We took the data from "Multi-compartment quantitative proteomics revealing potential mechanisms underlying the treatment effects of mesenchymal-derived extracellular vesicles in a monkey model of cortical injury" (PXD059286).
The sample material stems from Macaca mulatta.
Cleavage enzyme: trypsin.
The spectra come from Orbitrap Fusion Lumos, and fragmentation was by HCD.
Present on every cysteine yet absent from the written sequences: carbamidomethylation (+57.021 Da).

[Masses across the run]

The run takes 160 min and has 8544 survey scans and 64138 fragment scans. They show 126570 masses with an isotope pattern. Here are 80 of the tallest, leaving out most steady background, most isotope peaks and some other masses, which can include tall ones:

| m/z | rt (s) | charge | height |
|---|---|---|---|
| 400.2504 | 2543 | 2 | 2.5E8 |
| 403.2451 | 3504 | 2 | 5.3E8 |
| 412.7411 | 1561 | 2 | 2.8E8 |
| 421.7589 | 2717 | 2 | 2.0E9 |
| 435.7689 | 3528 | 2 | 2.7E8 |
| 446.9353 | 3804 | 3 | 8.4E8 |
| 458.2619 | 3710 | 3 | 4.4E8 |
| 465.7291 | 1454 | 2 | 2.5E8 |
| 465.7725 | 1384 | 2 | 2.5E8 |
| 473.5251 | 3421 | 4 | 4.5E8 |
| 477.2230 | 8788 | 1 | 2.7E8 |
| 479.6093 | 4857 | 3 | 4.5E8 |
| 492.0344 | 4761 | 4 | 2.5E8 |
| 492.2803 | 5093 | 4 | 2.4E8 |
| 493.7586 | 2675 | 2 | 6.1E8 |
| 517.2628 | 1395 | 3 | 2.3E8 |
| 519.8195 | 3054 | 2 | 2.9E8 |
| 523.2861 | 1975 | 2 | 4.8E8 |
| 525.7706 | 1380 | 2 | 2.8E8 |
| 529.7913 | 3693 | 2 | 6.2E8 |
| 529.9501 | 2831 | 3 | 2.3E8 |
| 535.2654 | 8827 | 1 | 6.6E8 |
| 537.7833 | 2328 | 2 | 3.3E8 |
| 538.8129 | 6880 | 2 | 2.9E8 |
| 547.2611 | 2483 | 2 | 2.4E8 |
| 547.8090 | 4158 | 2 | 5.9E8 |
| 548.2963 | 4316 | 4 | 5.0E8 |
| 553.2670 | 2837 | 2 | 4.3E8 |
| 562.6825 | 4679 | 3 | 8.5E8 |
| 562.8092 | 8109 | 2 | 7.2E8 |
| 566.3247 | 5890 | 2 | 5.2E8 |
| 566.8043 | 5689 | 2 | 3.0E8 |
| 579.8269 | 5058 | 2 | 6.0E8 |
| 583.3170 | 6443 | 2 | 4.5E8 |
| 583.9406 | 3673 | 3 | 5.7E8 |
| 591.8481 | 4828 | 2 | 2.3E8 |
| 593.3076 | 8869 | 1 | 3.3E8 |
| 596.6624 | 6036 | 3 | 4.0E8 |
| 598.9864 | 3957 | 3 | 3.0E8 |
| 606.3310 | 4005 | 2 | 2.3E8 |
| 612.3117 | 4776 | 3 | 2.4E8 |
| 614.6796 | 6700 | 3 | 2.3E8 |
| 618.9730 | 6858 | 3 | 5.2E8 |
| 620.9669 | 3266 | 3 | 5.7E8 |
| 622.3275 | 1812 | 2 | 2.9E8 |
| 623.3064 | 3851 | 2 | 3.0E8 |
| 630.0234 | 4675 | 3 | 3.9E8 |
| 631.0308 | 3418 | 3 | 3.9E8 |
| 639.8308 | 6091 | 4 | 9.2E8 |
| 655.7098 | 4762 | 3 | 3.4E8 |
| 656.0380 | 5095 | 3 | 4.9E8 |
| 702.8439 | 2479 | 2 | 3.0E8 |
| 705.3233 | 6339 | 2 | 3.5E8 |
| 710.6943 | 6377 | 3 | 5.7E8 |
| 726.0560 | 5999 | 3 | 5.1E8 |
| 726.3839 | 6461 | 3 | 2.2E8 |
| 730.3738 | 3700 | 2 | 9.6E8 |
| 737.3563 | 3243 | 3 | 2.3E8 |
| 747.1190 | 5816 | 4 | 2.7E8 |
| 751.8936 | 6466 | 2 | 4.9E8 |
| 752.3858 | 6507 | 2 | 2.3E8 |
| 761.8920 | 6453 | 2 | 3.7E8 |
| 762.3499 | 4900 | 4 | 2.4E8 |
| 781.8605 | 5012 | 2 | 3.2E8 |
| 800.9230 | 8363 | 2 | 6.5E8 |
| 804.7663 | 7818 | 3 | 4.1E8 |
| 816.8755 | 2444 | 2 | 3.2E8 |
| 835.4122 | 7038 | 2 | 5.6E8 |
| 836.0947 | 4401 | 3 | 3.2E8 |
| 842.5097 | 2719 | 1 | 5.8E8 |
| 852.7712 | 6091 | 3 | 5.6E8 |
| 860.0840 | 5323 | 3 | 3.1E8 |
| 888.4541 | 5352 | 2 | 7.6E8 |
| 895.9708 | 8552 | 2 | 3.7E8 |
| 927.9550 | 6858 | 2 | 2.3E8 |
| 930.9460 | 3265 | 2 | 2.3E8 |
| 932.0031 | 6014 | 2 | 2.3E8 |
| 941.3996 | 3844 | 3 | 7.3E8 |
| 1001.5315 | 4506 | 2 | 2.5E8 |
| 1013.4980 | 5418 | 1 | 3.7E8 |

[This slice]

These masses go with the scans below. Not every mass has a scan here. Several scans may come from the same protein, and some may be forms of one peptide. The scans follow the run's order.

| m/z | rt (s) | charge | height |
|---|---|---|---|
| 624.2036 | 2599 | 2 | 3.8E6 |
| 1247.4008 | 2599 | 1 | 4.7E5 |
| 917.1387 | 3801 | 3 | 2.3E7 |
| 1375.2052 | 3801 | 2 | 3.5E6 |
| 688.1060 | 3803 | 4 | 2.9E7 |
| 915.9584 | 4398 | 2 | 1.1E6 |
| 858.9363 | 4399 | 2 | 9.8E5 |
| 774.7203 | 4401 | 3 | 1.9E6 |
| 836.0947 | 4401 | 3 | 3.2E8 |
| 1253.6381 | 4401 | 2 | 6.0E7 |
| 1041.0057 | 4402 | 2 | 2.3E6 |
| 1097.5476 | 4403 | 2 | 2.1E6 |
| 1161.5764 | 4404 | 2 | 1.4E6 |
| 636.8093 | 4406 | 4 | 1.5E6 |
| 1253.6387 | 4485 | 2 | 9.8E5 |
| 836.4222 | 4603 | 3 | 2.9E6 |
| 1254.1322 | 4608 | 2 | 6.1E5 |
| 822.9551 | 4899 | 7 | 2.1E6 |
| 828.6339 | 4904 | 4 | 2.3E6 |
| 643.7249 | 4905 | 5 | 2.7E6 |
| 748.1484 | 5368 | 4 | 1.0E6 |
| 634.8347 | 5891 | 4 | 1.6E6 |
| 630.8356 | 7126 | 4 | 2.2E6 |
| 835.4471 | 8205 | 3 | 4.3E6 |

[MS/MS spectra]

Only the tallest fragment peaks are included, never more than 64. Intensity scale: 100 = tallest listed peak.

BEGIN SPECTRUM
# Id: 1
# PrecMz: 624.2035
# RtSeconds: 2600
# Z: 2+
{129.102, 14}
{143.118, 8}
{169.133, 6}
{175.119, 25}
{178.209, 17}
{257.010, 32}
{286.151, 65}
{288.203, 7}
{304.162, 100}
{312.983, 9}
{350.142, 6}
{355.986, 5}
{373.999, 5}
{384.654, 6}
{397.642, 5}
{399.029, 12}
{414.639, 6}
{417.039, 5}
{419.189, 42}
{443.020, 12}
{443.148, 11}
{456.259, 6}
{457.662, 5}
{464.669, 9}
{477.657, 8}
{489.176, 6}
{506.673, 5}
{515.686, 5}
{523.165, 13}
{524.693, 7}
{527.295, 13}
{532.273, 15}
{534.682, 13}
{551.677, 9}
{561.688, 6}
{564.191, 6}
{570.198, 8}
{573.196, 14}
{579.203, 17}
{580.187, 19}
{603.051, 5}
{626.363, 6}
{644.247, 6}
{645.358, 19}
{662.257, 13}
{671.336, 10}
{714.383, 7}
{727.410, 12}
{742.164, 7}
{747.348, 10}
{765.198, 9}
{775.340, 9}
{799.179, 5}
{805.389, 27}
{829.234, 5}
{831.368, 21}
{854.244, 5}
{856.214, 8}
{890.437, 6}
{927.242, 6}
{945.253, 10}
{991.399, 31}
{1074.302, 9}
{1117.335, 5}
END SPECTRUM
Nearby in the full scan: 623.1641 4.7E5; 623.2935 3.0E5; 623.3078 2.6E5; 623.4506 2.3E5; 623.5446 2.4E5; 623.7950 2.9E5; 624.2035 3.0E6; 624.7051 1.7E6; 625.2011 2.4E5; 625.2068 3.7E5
Identified fragments: 175.12 = y1 | 304.16 = y2 | 419.19 = y3 | 532.27 = y4 | 645.36 = y5 | 805.39 = y6 | 443.02 = b3 | 603.05 = b4 | 286.15 = y2-H2O
Call: DNCCILDER + an iron(III) ion in place of three protons (+52.911 Da) (site open) - very likely

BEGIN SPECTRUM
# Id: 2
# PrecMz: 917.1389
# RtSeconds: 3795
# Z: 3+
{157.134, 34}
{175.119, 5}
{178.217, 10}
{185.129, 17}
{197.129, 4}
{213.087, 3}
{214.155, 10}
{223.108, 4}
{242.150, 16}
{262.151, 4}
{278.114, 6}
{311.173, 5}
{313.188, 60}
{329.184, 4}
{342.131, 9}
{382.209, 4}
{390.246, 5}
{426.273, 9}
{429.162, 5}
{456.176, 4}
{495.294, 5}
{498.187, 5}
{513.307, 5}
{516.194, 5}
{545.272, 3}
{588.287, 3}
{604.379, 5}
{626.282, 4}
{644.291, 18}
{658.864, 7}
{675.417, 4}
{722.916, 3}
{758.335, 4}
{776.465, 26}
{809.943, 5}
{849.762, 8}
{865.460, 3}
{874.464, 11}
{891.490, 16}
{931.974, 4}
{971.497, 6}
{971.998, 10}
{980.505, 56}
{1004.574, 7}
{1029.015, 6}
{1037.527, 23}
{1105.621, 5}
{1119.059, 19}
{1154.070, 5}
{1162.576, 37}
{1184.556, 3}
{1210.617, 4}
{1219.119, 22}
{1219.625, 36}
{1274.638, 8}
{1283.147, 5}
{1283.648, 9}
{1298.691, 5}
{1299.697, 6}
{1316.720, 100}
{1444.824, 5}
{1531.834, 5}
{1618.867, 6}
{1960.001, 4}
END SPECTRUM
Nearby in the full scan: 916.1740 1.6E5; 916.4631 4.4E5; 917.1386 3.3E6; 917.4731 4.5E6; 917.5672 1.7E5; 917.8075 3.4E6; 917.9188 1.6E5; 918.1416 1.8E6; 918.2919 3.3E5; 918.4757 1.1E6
Identified fragments: 175.12 = y1 | 262.15 = y2 | 390.25 = y3 | 604.38 = y5 | 675.42 = y6 | 776.47 = y7 | 891.49 = y8 | 1004.57 = y9 | 1105.62 = y10 | 1316.72 = y12 | 658.86 = y12 2+ | 1444.82 = y13 | 722.92 = y13 2+ | 1531.83 = y14 | 1618.87 = y15 | 809.94 = y15 2+ | 874.46 = y16 2+ | 931.97 = y17 2+ | 1960.00 = y18 | 980.51 = y18 2+ | 1037.53 = y19 2+ | 1119.06 = y20 2+ | 1162.58 = y21 2+ | 1219.12 = y22 2+ | 1283.15 = y23 2+ | 185.13 = b2 | 313.19 = b3 | 426.27 = b4 | 513.31 = b5 | 1299.70 = y12-NH3 | 865.46 = y16-H2O 2+ | 971.50 = y18-H2O 2+ | 972.00 = y18-NH3 2+ | 1029.02 = y19-NH3 2+ | 1154.07 = y21-NH3 2+ | 1274.64 = y23-NH3 2+ | 495.29 = b5-H2O | 157.13 = a2 | 213.09 = int(PD) | 214.16 = int(IQ-CO) | 242.15 = int(IQ) | 278.11 = int(YN) | 311.17 = int(QLS-H2O) | 329.18 = int(QLS) | 342.13 = int(PDE) | 429.16 = int(PDES) | 456.18 = int(NPDE) | 516.19 = int(PDESS) | 644.29 = int(PDESSK) | 1219.63 = y22 2+ isotope | 1283.65 = y23 2+ isotope
Call: AIQLSYNPDESSKPNTIDTATLKSR - near certain

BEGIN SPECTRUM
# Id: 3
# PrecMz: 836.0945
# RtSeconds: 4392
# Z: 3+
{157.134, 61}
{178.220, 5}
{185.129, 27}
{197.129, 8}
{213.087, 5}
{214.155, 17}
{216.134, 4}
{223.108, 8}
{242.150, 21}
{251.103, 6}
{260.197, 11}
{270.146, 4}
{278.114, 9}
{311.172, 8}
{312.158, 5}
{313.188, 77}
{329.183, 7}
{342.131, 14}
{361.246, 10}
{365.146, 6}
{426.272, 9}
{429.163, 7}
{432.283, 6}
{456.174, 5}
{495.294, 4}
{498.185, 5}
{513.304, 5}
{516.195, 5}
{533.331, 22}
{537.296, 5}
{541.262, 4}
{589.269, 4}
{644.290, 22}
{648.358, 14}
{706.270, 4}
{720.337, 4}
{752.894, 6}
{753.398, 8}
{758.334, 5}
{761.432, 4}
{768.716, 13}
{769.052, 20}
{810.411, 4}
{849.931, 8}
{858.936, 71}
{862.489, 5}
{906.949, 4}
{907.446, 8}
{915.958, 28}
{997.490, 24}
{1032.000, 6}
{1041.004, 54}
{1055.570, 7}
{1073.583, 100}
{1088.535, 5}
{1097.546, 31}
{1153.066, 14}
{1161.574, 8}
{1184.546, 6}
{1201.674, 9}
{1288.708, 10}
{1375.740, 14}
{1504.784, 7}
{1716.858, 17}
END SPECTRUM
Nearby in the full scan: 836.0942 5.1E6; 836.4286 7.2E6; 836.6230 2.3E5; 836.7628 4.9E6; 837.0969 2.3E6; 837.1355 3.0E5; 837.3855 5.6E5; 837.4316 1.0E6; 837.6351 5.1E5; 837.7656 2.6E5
Compared with scan 2, this peptide measures about 243.13 Da lighter. Recurring here: scan 2's b2, b3, b4 and b5. Moved by the same mass: scan 2's y5 to 361.25 (y3 here), y6 to 432.28 (y4 here), y7 to 533.33 (y5 here), y8 to 648.36 (y6 here), y10 to 862.49 (y8 here).
Identified fragments: 260.20 = y2 | 361.25 = y3 | 432.28 = y4 | 533.33 = y5 | 648.36 = y6 | 862.49 = y8 | 1073.58 = y10 | 537.30 = y10 2+ | 1201.67 = y11 | 1288.71 = y12 | 1375.74 = y13 | 1504.78 = y14 | 752.89 = y14 2+ | 810.41 = y15 2+ | 1716.86 = y16 | 858.94 = y16 2+ | 915.96 = y17 2+ | 997.49 = y18 2+ | 1041.00 = y19 2+ | 1097.55 = y20 2+ | 1161.57 = y21 2+ | 185.13 = b2 | 313.19 = b3 | 426.27 = b4 | 513.30 = b5 | 1055.57 = y10-H2O | 849.93 = y16-H2O 2+ | 906.95 = y17-H2O 2+ | 907.45 = y17-NH3 2+ | 1032.00 = y19-H2O 2+ | 1088.54 = y20-H2O 2+ | 1153.07 = y21-NH3 2+ | 495.29 = b5-H2O | 157.13 = a2 | 213.09 = int(PD) | 214.16 = int(IQ-CO) | 216.13 = int(SK) | 223.11 = int(SY-CO) | 242.15 = int(IQ) | 251.10 = int(SY) | 278.11 = int(YN) | 311.17 = int(QLS-H2O) | 329.18 = int(QLS) | 342.13 = int(PDE) | 365.15 = int(SYN) | 429.16 = int(PDES) | 456.17 = int(NPDE) | 516.20 = int(PDESS) | 541.26 = int(PNTID) | 644.29 = int(PDESSK) | 753.40 = y14 2+ isotope
Call: AIQLSYNPDESSKPNTIDTATLK - near certain

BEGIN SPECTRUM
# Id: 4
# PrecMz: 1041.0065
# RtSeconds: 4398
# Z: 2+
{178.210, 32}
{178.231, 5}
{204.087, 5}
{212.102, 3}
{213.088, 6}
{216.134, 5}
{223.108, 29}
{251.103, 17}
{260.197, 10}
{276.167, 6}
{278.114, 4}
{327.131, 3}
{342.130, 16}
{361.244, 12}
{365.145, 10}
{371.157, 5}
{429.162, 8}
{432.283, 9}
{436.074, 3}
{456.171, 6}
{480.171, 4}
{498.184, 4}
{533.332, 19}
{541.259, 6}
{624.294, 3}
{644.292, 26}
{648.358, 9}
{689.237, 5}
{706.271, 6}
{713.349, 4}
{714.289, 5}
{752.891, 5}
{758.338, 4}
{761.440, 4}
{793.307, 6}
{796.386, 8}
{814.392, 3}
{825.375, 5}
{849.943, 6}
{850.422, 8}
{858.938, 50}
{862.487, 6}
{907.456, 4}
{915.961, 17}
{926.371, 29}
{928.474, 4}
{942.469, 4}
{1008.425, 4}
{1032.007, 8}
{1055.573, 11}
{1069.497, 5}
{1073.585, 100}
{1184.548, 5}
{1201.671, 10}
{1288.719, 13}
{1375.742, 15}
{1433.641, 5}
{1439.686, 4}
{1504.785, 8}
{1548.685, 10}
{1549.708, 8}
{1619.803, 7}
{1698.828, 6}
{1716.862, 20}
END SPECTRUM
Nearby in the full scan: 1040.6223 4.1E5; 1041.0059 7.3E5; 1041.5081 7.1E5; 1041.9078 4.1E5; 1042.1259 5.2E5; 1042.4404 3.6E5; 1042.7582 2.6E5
Compared with scan 3, the neutral mass is about 425.26 Da lighter. The two peak together, so the shorter may have broken off the longer in the ion source. Shared peaks include scan 3's y11, y12, y13, y14, y14 2+, y16, y16 2+ and y17 2+.
Identified fragments: 260.20 = y2 | 361.24 = y3 | 432.28 = y4 | 533.33 = y5 | 648.36 = y6 | 761.44 = y7 | 862.49 = y8 | 1073.59 = y10 | 1201.67 = y11 | 1288.72 = y12 | 1375.74 = y13 | 1504.79 = y14 | 752.89 = y14 2+ | 1619.80 = y15 | 1716.86 = y16 | 858.94 = y16 2+ | 915.96 = y17 2+ | 251.10 = b2 | 365.15 = b3 | 706.27 = b6 | 793.31 = b7 | 1008.43 = b9 | 1433.64 = b13 | 1548.69 = b14 | 825.38 = b15 2+ | 1055.57 = y10-H2O | 849.94 = y16-H2O 2+ | 850.42 = y16-NH3 2+ | 907.46 = y17-NH3 2+ | 689.24 = b6-NH3 | 223.11 = a2 | 1032.01 = p-H2O 2+ | 212.10 = int(NP) | 213.09 = int(PD) | 216.13 = int(SK) | 278.11 = int(YN) | 327.13 = int(NPD) | 342.13 = int(PDE) | 429.16 = int(PDES) | 456.17 = int(NPDE) | 541.26 = int(PNTID) | 644.29 = int(PDESSK)
Call: SYNPDESSKPNTIDTATLK - near certain

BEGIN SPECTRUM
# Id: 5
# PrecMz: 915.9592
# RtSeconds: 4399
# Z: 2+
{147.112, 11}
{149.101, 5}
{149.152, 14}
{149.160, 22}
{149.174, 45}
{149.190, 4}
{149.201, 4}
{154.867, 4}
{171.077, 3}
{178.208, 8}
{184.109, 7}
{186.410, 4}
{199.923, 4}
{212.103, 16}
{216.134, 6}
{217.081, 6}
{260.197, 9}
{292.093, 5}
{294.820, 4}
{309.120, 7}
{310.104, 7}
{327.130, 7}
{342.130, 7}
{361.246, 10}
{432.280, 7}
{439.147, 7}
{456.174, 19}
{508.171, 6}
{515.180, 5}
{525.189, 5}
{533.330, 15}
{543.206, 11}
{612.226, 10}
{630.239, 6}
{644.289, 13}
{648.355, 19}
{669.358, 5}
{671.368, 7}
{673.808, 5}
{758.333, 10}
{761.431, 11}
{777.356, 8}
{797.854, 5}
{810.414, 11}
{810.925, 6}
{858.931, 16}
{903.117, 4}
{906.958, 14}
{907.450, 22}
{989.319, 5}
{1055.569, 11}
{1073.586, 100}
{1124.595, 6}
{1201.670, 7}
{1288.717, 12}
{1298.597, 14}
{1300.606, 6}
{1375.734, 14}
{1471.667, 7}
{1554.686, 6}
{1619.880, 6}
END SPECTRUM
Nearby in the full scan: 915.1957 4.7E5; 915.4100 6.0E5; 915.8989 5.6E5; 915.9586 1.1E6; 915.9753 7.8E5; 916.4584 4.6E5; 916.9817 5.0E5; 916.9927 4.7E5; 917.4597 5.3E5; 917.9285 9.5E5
Compared with scan 4, the neutral mass is about 250.09 Da lighter. Shared peaks include that scan's y5, y6, y7, y10, y11, y12, y13 and y16 2+. Shifted by that mass: scan 4's b6 to 456.17 (b4 here), b7 to 543.21 (b5 here), b9 to 758.33 (b7 here), b14 to 1298.60 (b12 here).
Identified fragments: 147.11 = y1 | 260.20 = y2 | 361.25 = y3 | 432.28 = y4 | 533.33 = y5 | 648.36 = y6 | 761.43 = y7 | 1073.59 = y10 | 1201.67 = y11 | 1288.72 = y12 | 1375.73 = y13 | 810.41 = y15 2+ | 858.93 = y16 2+ | 212.10 = b2 | 327.13 = b3 | 456.17 = b4 | 543.21 = b5 | 630.24 = b6 | 758.33 = b7 | 1298.60 = b12 | 1055.57 = y10-H2O | 309.12 = b3-H2O | 310.10 = b3-NH3 | 439.15 = b4-NH3 | 525.19 = b5-H2O | 612.23 = b6-H2O | 1554.69 = b15-NH3 | 777.36 = b15-H2O 2+ | 184.11 = a2 | 906.96 = p-H2O 2+ | 907.45 = p-NH3 2+ | 216.13 = int(SK) | 217.08 = int(ES) | 342.13 = int(PDE) | 644.29 = int(PDESSK)
Call: NPDESSKPNTIDTATLK - near certain

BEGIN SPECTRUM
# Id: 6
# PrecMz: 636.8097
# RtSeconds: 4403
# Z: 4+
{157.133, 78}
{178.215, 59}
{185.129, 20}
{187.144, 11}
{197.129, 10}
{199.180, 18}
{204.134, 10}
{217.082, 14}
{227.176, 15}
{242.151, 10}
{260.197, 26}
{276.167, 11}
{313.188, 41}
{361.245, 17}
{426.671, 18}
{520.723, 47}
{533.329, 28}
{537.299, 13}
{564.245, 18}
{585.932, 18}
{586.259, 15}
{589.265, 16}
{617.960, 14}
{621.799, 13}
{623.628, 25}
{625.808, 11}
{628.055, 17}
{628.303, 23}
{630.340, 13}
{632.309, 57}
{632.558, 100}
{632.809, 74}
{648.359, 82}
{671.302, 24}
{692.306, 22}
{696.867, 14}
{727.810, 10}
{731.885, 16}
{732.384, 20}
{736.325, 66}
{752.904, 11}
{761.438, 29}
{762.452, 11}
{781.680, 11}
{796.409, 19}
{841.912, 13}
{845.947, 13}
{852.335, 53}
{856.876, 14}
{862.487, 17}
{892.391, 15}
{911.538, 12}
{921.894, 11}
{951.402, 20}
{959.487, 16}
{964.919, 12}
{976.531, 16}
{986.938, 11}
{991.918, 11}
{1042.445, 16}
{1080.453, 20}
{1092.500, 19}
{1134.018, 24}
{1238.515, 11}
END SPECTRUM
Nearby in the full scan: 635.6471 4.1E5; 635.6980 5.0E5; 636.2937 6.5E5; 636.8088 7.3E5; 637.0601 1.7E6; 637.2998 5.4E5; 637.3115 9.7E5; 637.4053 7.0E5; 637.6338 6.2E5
Compared with scan 3, this peptide measures about 37.95 Da heavier. Recurring here: that scan's b3, y2, y3, y5, y6, y8, y10 2+ and y14 2+.
Identified fragments: 260.20 = y2 | 361.25 = y3 | 533.33 = y5 | 648.36 = y6 | 761.44 = y7 | 862.49 = y8 | 976.53 = y9 | 537.30 = y10 2+ | 752.90 = y14 2+ | 623.63 = y17 3+ | 185.13 = b2 | 313.19 = b3 | 736.33 = b13 2+ | 892.39 = b16 2+ | 1092.50 = b20 2+ | 630.34 = y6-H2O | 1238.52 = b11-H2O | 727.81 = b13-NH3 2+ | 1134.02 = b21-H2O 2+ | 157.13 = a2 | 632.31 = p-H2O 4+ | 632.56 = p-NH3 4+ | 217.08 = int(ES) | 242.15 = int(IQ) | 632.81 = p-NH3 4+ isotope
Call: AIQLSYNPDESSKPNTIDTATLK and a calcium ion in place of two protons (+37.947 Da), position not fixed by the fragments - very likely

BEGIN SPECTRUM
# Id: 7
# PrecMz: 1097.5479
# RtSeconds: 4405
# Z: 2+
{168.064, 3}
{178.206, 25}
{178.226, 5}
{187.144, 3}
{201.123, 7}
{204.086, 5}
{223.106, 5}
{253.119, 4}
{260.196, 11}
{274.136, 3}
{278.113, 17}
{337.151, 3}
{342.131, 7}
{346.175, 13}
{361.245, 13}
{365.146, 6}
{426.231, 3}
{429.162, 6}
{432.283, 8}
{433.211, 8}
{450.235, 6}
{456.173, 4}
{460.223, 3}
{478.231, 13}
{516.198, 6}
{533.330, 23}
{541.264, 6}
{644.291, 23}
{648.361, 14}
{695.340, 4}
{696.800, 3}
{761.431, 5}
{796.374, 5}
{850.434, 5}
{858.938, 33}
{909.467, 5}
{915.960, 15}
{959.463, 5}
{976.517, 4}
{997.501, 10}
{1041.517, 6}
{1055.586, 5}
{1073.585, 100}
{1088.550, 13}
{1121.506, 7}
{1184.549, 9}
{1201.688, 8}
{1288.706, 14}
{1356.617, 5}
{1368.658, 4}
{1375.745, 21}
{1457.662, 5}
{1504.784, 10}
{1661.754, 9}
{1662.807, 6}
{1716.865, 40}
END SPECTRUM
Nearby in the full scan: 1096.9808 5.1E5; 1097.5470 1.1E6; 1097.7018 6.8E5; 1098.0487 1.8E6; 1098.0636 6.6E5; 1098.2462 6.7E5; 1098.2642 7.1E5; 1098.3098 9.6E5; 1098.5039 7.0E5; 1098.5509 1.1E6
Relative to scan 4, the neutral mass is about 113.08 Da heavier. The two peak together, so the shorter may have broken off the longer in the ion source. Recurring here: that scan's y10, y11, y12, y13, y14, y16, y16 2+ and y17 2+. Shifted by that mass: scan 4's b3 to 478.23 (b4 here), b9 to 1121.51 (b10 here), b14 to 1661.75 (b15 here).
Identified fragments: 260.20 = y2 | 361.25 = y3 | 432.28 = y4 | 533.33 = y5 | 648.36 = y6 | 761.43 = y7 | 976.52 = y9 | 1073.59 = y10 | 1201.69 = y11 | 1288.71 = y12 | 1375.75 = y13 | 1504.78 = y14 | 1716.87 = y16 | 858.94 = y16 2+ | 915.96 = y17 2+ | 997.50 = y18 2+ | 201.12 = b2 | 478.23 = b4 | 1121.51 = b10 | 1661.75 = b15 | 1055.59 = y10-H2O | 850.43 = y16-NH3 2+ | 346.18 = b3-H2O | 460.22 = b4-H2O | 450.24 = a4 | 1088.55 = p-H2O 2+ | 278.11 = int(YN) | 342.13 = int(PDE) | 365.15 = int(SYN) | 429.16 = int(PDES) | 456.17 = int(NPDE) | 516.20 = int(PDESS) | 541.26 = int(PNTID) | 644.29 = int(PDESSK)
Call: LSYNPDESSKPNTIDTATLK - near certain

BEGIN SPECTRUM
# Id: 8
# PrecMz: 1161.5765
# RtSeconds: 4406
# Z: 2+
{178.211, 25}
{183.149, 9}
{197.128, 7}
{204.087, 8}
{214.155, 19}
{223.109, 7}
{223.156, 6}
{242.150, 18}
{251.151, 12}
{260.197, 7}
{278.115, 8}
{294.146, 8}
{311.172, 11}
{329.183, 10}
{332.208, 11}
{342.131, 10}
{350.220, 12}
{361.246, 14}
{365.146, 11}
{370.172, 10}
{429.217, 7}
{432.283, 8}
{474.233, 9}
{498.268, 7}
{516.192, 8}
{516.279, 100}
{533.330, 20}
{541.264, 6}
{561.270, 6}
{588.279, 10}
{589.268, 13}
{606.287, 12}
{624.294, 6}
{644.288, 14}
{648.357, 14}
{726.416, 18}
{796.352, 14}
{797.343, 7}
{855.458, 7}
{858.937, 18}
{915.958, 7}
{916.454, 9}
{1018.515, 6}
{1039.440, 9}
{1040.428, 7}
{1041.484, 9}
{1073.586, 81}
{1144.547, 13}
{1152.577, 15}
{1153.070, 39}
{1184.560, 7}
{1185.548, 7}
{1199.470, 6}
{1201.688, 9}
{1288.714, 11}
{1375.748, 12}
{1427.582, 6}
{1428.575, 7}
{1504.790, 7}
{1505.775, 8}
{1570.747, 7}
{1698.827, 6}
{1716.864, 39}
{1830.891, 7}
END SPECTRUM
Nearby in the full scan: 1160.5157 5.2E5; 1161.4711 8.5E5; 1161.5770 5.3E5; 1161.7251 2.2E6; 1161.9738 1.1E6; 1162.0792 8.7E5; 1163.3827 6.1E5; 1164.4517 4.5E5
Compared with scan 7, this peptide measures about 128.06 Da heavier. The two peak together, so the shorter may have broken off the longer in the ion source. The peaks in common include scan 7's y10, y11, y12, y13, y14, y16, y16 2+ and y17 2+. Shifted by that mass: scan 7's b2 to 329.18 (b3 here), b4 to 606.29 (b5 here).
Identified fragments: 260.20 = y2 | 361.25 = y3 | 432.28 = y4 | 533.33 = y5 | 648.36 = y6 | 1073.59 = y10 | 1201.69 = y11 | 1288.71 = y12 | 1375.75 = y13 | 1504.79 = y14 | 1716.86 = y16 | 858.94 = y16 2+ | 915.96 = y17 2+ | 242.15 = b2 | 329.18 = b3 | 606.29 = b5 | 311.17 = b3-H2O | 474.23 = b4-H2O | 588.28 = b5-H2O | 589.27 = b5-NH3 | 214.16 = a2 | 1152.58 = p-H2O 2+ | 1153.07 = p-NH3 2+ | 278.12 = int(YN) | 342.13 = int(PDE) | 365.15 = int(SYN) | 516.19 = int(PDESS) | 541.26 = int(PNTID) | 644.29 = int(PDESSK) | 916.45 = y17 2+ isotope
Call: QLSYNPDESSKPNTIDTATLK - near certain

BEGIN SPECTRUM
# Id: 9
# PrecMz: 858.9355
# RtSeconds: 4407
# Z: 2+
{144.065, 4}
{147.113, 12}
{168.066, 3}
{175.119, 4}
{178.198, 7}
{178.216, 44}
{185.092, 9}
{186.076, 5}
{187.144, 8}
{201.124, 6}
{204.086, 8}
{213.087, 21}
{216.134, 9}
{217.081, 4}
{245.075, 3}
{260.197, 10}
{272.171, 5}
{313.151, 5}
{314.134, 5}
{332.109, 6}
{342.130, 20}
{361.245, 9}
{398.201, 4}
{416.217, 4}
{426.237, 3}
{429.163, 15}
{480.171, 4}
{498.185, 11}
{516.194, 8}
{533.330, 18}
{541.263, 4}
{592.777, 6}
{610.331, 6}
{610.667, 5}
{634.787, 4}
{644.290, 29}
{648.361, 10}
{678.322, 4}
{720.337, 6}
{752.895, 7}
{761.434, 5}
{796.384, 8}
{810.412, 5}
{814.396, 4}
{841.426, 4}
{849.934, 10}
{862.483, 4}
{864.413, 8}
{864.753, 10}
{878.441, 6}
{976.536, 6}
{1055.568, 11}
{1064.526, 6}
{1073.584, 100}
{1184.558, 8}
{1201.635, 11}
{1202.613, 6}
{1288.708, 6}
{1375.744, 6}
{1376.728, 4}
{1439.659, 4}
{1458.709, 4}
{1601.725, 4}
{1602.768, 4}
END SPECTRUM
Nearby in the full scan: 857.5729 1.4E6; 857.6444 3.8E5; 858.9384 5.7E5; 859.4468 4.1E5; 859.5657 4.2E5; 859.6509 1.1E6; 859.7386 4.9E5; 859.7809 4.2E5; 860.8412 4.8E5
Against scan 5, the neutral mass is about 114.05 Da lighter. The peaks in common include that scan's y3, y5, y6, y7, y10, y12, y13 and y15 2+. Shifted by that mass: scan 5's b3 to 213.09 (b2 here), b4 to 342.13 (b3 here), b5 to 429.16 (b4 here), b6 to 516.19 (b5 here), b7 to 644.29 (b6 here).
Identified fragments: 147.11 = y1 | 260.20 = y2 | 361.25 = y3 | 533.33 = y5 | 648.36 = y6 | 761.43 = y7 | 862.48 = y8 | 976.54 = y9 | 1073.58 = y10 | 1288.71 = y12 | 1375.74 = y13 | 752.90 = y14 2+ | 810.41 = y15 2+ | 213.09 = b2 | 342.13 = b3 | 429.16 = b4 | 516.19 = b5 | 644.29 = b6 | 1184.56 = b11 | 592.78 = b11 2+ | 1055.57 = y10-H2O | 1602.77 = y15-NH3 | 498.19 = b5-H2O | 634.79 = b12-NH3 2+ | 1439.66 = b14-H2O | 720.34 = b14-H2O 2+ | 185.09 = a2 | 314.13 = a3 | 849.93 = p-H2O 2+ | 216.13 = int(SK) | 217.08 = int(ES) | 245.08 = int(DE) | 313.15 = int(PNT) | 332.11 = int(DES) | 426.24 = int(PNTI) | 541.26 = int(PNTID)
Call: PDESSKPNTIDTATLK - near certain

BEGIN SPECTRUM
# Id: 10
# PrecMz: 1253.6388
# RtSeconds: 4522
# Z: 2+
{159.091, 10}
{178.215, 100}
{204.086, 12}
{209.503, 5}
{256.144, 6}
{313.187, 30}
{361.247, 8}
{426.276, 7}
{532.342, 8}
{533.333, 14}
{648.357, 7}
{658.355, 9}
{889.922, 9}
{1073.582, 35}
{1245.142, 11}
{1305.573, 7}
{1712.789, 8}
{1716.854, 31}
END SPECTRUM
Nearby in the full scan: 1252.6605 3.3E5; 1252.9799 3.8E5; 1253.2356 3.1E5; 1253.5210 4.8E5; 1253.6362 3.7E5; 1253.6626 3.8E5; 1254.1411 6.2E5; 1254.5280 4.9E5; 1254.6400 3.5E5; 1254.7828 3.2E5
The same neutral mass as scan 3, in a different charge state, but 2 min later. The peaks in common include scan 3's b3, b4, y3, y5, y6, y10 and y16.
Identified fragments: 361.25 = y3 | 533.33 = y5 | 648.36 = y6 | 1073.58 = y10 | 1716.85 = y16 | 313.19 = b3 | 426.28 = b4 | 1305.57 = b12 | 658.36 = b6-H2O | 1245.14 = p-NH3 2+
Call: AIQLSYNPDESSKPNTIDTATLK - very likely

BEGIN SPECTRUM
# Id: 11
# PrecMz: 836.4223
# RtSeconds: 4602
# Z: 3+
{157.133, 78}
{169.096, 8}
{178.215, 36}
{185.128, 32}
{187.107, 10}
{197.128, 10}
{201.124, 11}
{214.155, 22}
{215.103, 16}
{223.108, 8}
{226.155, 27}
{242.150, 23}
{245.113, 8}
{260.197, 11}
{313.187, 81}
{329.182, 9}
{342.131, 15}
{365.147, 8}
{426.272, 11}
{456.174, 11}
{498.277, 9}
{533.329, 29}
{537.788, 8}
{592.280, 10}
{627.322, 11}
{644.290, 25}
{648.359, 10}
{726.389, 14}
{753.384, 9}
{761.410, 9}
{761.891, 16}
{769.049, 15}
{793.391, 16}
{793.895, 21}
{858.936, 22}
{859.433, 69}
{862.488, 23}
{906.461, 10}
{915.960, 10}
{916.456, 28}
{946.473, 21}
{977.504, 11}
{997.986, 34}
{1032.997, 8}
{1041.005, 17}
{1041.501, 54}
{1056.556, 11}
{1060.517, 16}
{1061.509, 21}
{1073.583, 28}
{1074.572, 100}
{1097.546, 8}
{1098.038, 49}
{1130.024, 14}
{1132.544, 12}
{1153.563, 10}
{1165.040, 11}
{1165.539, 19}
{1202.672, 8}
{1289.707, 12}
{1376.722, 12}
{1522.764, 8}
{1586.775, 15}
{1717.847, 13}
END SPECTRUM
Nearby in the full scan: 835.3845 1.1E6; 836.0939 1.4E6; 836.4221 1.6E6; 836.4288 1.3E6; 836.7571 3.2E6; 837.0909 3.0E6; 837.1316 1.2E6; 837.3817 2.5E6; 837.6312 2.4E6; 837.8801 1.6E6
Compared with scan 10, the neutral mass is about 0.98 Da heavier. Shared peaks include scan 10's b3, b4, y5 and y6. Moved by the same mass: that scan's y10 to 1074.57, y16 to 1717.85.
Identified fragments: 260.20 = y2 | 533.33 = y5 | 648.36 = y6 | 862.49 = y8 | 977.50 = y9 | 1074.57 = y10 | 537.79 = y10 2+ | 1202.67 = y11 | 1289.71 = y12 | 1376.72 = y13 | 753.38 = y14 2+ | 1717.85 = y16 | 859.43 = y16 2+ | 916.46 = y17 2+ | 997.99 = y18 2+ | 1041.50 = y19 2+ | 1098.04 = y20 2+ | 185.13 = b2 | 313.19 = b3 | 426.27 = b4 | 1056.56 = y10-H2O | 1033.00 = y19-NH3 2+ | 1153.56 = y21-NH3 2+ | 157.13 = a2 | 201.12 = int(LS) | 214.16 = int(IQ-CO) | 226.16 = int(KP) | 242.15 = int(IQ) | 329.18 = int(QLS) | 342.13 = int(PDE) | 365.15 = int(SYN) | 456.17 = int(NPDE) | 644.29 = int(PDESSK)
Call: AIQLSYNPDESSKPN[Deamidated]TIDTATLK - near certain

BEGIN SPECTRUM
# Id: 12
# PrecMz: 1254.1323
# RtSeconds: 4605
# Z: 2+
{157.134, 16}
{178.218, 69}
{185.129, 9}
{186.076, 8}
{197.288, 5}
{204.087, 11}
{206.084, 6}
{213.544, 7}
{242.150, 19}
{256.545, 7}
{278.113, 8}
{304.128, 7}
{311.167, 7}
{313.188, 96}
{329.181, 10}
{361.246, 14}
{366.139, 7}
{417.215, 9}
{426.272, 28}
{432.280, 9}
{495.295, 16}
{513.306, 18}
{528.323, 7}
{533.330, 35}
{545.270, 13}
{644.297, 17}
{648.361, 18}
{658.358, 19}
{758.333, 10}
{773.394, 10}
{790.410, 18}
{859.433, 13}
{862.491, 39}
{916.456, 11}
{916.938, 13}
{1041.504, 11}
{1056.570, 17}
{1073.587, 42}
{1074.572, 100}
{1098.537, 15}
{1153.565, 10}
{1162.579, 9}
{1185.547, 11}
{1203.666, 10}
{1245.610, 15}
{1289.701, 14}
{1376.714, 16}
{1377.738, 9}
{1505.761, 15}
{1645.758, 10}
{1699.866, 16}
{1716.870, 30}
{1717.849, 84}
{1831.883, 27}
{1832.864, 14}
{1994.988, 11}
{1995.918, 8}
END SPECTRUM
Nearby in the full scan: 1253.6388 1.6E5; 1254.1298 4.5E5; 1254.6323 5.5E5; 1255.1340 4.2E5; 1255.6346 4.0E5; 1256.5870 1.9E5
Same neutral mass as scan 11, in a different charge state and at about the same time. The peaks in common include that scan's y8, y10, y12, y13, y16, y16 2+, y17 2+ and y19 2+.
Identified fragments: 361.25 = y3 | 432.28 = y4 | 533.33 = y5 | 648.36 = y6 | 862.49 = y8 | 1074.57 = y10 | 1289.70 = y12 | 1376.71 = y13 | 1505.76 = y14 | 1717.85 = y16 | 859.43 = y16 2+ | 1831.88 = y17 | 916.46 = y17 2+ | 1994.99 = y18 | 1041.50 = y19 2+ | 185.13 = b2 | 313.19 = b3 | 426.27 = b4 | 513.31 = b5 | 790.41 = b7 | 1645.76 = b15 | 1056.57 = y10-H2O | 1699.87 = y16-H2O | 1153.57 = y21-NH3 2+ | 495.30 = b5-H2O | 658.36 = b6-H2O | 773.39 = b7-NH3 | 157.13 = a2 | 1245.61 = p-NH3 2+ | 242.15 = int(IQ) | 278.11 = int(YN) | 329.18 = int(QLS)
Call: AIQLSYNPDESSKPN[Deamidated]TIDTATLK - near certain

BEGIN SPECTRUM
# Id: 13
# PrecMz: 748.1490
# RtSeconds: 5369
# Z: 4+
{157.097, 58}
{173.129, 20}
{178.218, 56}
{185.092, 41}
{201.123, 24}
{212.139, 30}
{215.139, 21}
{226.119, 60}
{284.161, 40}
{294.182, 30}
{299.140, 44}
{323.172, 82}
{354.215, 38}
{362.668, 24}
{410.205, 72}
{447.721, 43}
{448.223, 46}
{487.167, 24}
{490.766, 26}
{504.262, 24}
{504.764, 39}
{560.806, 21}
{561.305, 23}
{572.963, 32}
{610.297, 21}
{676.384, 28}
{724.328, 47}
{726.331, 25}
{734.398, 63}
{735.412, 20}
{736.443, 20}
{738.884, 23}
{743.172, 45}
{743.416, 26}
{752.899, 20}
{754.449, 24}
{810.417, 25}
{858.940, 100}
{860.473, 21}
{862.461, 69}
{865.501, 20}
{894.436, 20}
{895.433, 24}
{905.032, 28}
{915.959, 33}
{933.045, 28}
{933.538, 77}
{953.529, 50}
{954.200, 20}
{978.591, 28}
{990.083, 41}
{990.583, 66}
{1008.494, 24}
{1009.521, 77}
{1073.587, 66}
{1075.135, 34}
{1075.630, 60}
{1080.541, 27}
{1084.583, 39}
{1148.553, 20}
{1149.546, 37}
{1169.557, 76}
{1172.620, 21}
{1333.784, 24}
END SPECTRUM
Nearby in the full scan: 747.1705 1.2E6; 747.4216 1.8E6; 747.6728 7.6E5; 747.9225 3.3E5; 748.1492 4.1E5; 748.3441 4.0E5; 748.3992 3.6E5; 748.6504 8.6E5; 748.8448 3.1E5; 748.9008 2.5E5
Against scan 3, the neutral mass is about 483.31 Da heavier. Recurring here: that scan's y10, y14 2+, y15 2+, y16 2+ and y17 2+.
Identified fragments: 1073.59 = y10 | 752.90 = y14 2+ | 810.42 = y15 2+ | 858.94 = y16 2+ | 572.96 = y16 3+ | 915.96 = y17 2+ | 734.40 = b13-H2O 2+ | 215.14 = a2
Call: ELIKAIQLSYNPDESSKPNTIDTATLK - toss-up

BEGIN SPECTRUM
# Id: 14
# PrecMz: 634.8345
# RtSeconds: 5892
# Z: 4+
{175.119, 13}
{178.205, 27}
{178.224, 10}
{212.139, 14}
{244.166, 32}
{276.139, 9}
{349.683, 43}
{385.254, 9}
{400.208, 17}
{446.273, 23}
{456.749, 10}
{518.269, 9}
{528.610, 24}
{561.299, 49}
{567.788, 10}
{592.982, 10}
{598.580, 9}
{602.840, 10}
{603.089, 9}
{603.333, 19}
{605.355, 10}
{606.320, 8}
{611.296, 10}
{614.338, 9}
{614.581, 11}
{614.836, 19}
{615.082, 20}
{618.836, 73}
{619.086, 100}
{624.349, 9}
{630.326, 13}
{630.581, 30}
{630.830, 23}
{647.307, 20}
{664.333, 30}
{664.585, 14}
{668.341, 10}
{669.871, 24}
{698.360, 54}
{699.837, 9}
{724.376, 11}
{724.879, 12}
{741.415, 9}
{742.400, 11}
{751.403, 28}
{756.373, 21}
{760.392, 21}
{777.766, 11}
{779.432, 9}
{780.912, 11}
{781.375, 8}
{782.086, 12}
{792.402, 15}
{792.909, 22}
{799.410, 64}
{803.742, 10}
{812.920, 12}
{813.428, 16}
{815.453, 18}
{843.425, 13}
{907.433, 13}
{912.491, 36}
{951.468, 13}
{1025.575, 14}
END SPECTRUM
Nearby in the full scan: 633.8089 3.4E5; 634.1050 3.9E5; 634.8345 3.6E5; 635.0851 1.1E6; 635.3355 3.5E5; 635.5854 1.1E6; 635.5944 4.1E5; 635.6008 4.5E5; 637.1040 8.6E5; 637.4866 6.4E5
Identified fragments: 175.12 = y1 | 446.27 = y4 | 561.30 = y5 | 698.36 = y6 | 349.68 = y6 2+ | 799.41 = y7 | 400.21 = y7 2+ | 912.49 = y8 | 456.75 = y8 2+ | 1025.58 = y9 | 605.36 = y11 2+ | 669.87 = y12 2+ | 751.40 = y13 2+ | 815.45 = y14 2+ | 592.98 = y15 3+ | 276.14 = b2 | 518.27 = b4 | 647.31 = b5 | 760.39 = b6 | 907.43 = b7 | 699.84 = b11 2+ | 756.37 = b12 2+ | 812.92 = b13 2+ | 742.40 = y13-H2O 2+ | 212.14 = b2-CH4SO | 843.43 = b7-CH4SO | 618.84 = p-CH4SO 4+ | 630.33 = p-H2O 4+ | 630.58 = p-NH3 4+ | 619.09 = p-CH4SO 4+ isotope | 630.83 = p-NH3 4+ isotope | 813.43 = b13 2+ isotope
Call: KM[Oxidation]LEEIM[Oxidation]KYEALILTHDASIR - near certain

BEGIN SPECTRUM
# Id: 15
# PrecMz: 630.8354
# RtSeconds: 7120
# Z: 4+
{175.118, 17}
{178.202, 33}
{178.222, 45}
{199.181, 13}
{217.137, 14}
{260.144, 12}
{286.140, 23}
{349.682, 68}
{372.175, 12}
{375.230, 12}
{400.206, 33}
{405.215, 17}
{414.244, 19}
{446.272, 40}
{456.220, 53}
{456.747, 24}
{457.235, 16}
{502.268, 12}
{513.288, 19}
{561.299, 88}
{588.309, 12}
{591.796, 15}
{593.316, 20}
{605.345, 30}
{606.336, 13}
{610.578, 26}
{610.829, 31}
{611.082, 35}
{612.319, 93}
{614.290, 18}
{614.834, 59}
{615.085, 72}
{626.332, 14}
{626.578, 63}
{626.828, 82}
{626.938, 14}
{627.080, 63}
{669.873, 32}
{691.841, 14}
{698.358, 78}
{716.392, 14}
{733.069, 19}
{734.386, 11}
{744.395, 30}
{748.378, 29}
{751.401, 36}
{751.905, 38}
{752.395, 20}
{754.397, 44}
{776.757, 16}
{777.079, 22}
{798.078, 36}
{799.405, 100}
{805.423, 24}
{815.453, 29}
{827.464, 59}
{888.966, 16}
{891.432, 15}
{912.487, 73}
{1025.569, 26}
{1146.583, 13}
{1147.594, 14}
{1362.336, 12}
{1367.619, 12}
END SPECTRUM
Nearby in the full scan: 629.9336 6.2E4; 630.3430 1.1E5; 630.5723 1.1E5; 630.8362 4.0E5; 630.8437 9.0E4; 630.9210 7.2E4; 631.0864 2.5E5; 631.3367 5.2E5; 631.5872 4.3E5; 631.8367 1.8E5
Against scan 14, this peptide measures about 16.00 Da lighter. Recurring here: that scan's y7 2+, y8, y8 2+, y9, y11 2+, y12 2+, y13 2+ and y14 2+. Moved by the same mass, divided by the ion's charge: that scan's b2 to 260.14, b4 to 502.27, b6 to 744.40, b7 to 891.43, b11 2+ to 691.84.
Identified fragments: 175.12 = y1 | 375.23 = y3 | 446.27 = y4 | 561.30 = y5 | 698.36 = y6 | 349.68 = y6 2+ | 799.41 = y7 | 400.21 = y7 2+ | 912.49 = y8 | 456.75 = y8 2+ | 1025.57 = y9 | 513.29 = y9 2+ | 605.35 = y11 2+ | 669.87 = y12 2+ | 751.40 = y13 2+ | 815.45 = y14 2+ | 888.97 = y15 2+ | 754.40 = y19 3+ | 798.08 = y20 3+ | 260.14 = b2 | 502.27 = b4 | 744.40 = b6 | 891.43 = b7 | 591.80 = b9 2+ | 691.84 = b11 2+ | 748.38 = b12 2+ | 614.29 = b5-NH3 | 614.83 = p-CH4SO 4+ | 626.33 = p-H2O 4+ | 626.58 = p-NH3 4+ | 372.18 = int(LEE) | 615.09 = p-CH4SO 4+ isotope | 626.83 = p-NH3 4+ isotope | 627.08 = p-NH3 4+ 2nd isotope | 751.91 = y13 2+ isotope
Call: KMLEEIM[Oxidation]KYEALILTHDASIR - near certain

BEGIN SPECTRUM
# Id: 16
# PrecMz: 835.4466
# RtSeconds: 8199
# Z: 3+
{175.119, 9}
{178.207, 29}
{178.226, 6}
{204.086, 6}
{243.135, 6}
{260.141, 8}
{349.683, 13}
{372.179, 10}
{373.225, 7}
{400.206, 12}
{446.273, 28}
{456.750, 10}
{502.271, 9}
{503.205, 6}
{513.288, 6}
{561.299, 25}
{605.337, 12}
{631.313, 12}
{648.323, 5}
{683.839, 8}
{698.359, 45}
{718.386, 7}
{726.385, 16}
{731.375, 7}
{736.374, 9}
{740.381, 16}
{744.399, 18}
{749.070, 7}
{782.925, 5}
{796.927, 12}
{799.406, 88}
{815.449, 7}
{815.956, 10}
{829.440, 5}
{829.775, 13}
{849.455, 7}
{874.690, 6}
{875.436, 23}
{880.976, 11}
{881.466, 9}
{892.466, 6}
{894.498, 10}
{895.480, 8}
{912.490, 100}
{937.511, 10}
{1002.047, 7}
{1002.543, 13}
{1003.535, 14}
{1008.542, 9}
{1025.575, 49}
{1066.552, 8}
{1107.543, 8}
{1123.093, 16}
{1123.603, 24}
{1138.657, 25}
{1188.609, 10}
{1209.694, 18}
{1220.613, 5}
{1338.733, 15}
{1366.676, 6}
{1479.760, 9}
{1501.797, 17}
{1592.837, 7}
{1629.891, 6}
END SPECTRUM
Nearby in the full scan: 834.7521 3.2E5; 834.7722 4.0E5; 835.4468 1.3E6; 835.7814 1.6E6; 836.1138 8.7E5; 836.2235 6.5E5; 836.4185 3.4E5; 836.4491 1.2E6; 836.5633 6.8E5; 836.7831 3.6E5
Against scan 15, this peptide measures about 15.99 Da lighter. Shared peaks include that scan's y6 2+, y7, y7 2+, y8, y8 2+, y9, y9 2+ and y14 2+. Moved by the same mass, divided by the ion's charge: scan 15's b7 to 875.44, b11 2+ to 683.84, b12 2+ to 740.38, y15 2+ to 880.98, y19 3+ to 749.07.
Identified fragments: 175.12 = y1 | 446.27 = y4 | 561.30 = y5 | 698.36 = y6 | 349.68 = y6 2+ | 799.41 = y7 | 400.21 = y7 2+ | 912.49 = y8 | 456.75 = y8 2+ | 1025.58 = y9 | 513.29 = y9 2+ | 1138.66 = y10 | 1209.69 = y11 | 1338.73 = y12 | 1501.80 = y13 | 1629.89 = y14 | 815.45 = y14 2+ | 880.98 = y15 2+ | 937.51 = y16 2+ | 1002.05 = y17 2+ | 1066.55 = y18 2+ | 1123.09 = y19 2+ | 749.07 = y19 3+ | 1188.61 = y20 2+ | 260.14 = b2 | 373.23 = b3 | 502.27 = b4 | 631.31 = b5 | 744.40 = b6 | 875.44 = b7 | 1003.54 = b8 | 648.32 = b10 2+ | 1366.68 = b11 | 683.84 = b11 2+ | 1479.76 = b12 | 740.38 = b12 2+ | 1592.84 = b13 | 796.93 = b13 2+ | 1008.54 = y9-NH3 | 726.39 = b6-H2O | 731.38 = b12-H2O 2+ | 829.44 = p-H2O 3+ | 829.78 = p-NH3 3+ | 243.14 = int(LE) | 372.18 = int(LEE) | 815.96 = y14 2+ isotope | 1002.54 = y17 2+ isotope | 1123.60 = y19 2+ isotope
Call: KMLEEIMKYEALILTHDASIR - near certain

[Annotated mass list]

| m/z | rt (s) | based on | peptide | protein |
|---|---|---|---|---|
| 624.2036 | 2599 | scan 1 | DNCCILDER with an iron(III) ion in place of three protons (+52.911 Da); the site is not settled | FGG |
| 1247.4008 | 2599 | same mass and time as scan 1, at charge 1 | DNCCILDER and an iron(III) ion in place of three protons (+52.911 Da), position not fixed by the fragments | FGG |
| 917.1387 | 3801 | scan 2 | AIQLSYNPDESSKPNTIDTATLKSR | FGG |
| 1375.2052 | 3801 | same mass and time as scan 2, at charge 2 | AIQLSYNPDESSKPNTIDTATLKSR | FGG |
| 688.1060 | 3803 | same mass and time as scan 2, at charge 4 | AIQLSYNPDESSKPNTIDTATLKSR | FGG |
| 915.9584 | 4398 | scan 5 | NPDESSKPNTIDTATLK | FGG |
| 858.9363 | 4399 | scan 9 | PDESSKPNTIDTATLK | FGG |
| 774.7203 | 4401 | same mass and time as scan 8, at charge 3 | QLSYNPDESSKPNTIDTATLK | FGG |
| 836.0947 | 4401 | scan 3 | AIQLSYNPDESSKPNTIDTATLK | FGG |
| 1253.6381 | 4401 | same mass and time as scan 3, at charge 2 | AIQLSYNPDESSKPNTIDTATLK | FGG |
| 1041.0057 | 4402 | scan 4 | SYNPDESSKPNTIDTATLK | FGG |
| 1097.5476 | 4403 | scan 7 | LSYNPDESSKPNTIDTATLK | FGG |
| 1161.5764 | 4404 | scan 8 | QLSYNPDESSKPNTIDTATLK | FGG |
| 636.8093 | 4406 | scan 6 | AIQLSYNPDESSKPNTIDTATLK with a calcium ion in place of two protons (+37.947 Da); the site is not settled | FGG |
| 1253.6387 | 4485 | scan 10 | AIQLSYNPDESSKPNTIDTATLK | FGG |
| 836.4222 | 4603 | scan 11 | AIQLSYNPDESSKPN[Deamidated]TIDTATLK | FGG |
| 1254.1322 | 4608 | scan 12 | AIQLSYNPDESSKPN[Deamidated]TIDTATLK | FGG |
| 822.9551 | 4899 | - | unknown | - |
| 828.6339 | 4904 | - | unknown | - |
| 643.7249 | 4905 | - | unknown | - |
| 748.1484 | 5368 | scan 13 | ELIKAIQLSYNPDESSKPNTIDTATLK (uncertain) | FGG, if the peptide is right |
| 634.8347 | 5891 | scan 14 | KM[Oxidation]LEEIM[Oxidation]KYEALILTHDASIR | FGG |
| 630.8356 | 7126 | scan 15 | KMLEEIM[Oxidation]KYEALILTHDASIR | FGG |
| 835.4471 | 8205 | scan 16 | KMLEEIMKYEALILTHDASIR | FGG |

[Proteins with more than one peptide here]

- Scans 1, 2, 3, 4, 5, 6, 7, 8, 9, 10, 11, 12, 14, 15 and 16: 9 peptides of Fibrinogen gamma chain (FGG, F6UZ20). These scans cover residues 32-40 and 89-134 of its 437 residues. Scan 13 may belong here too.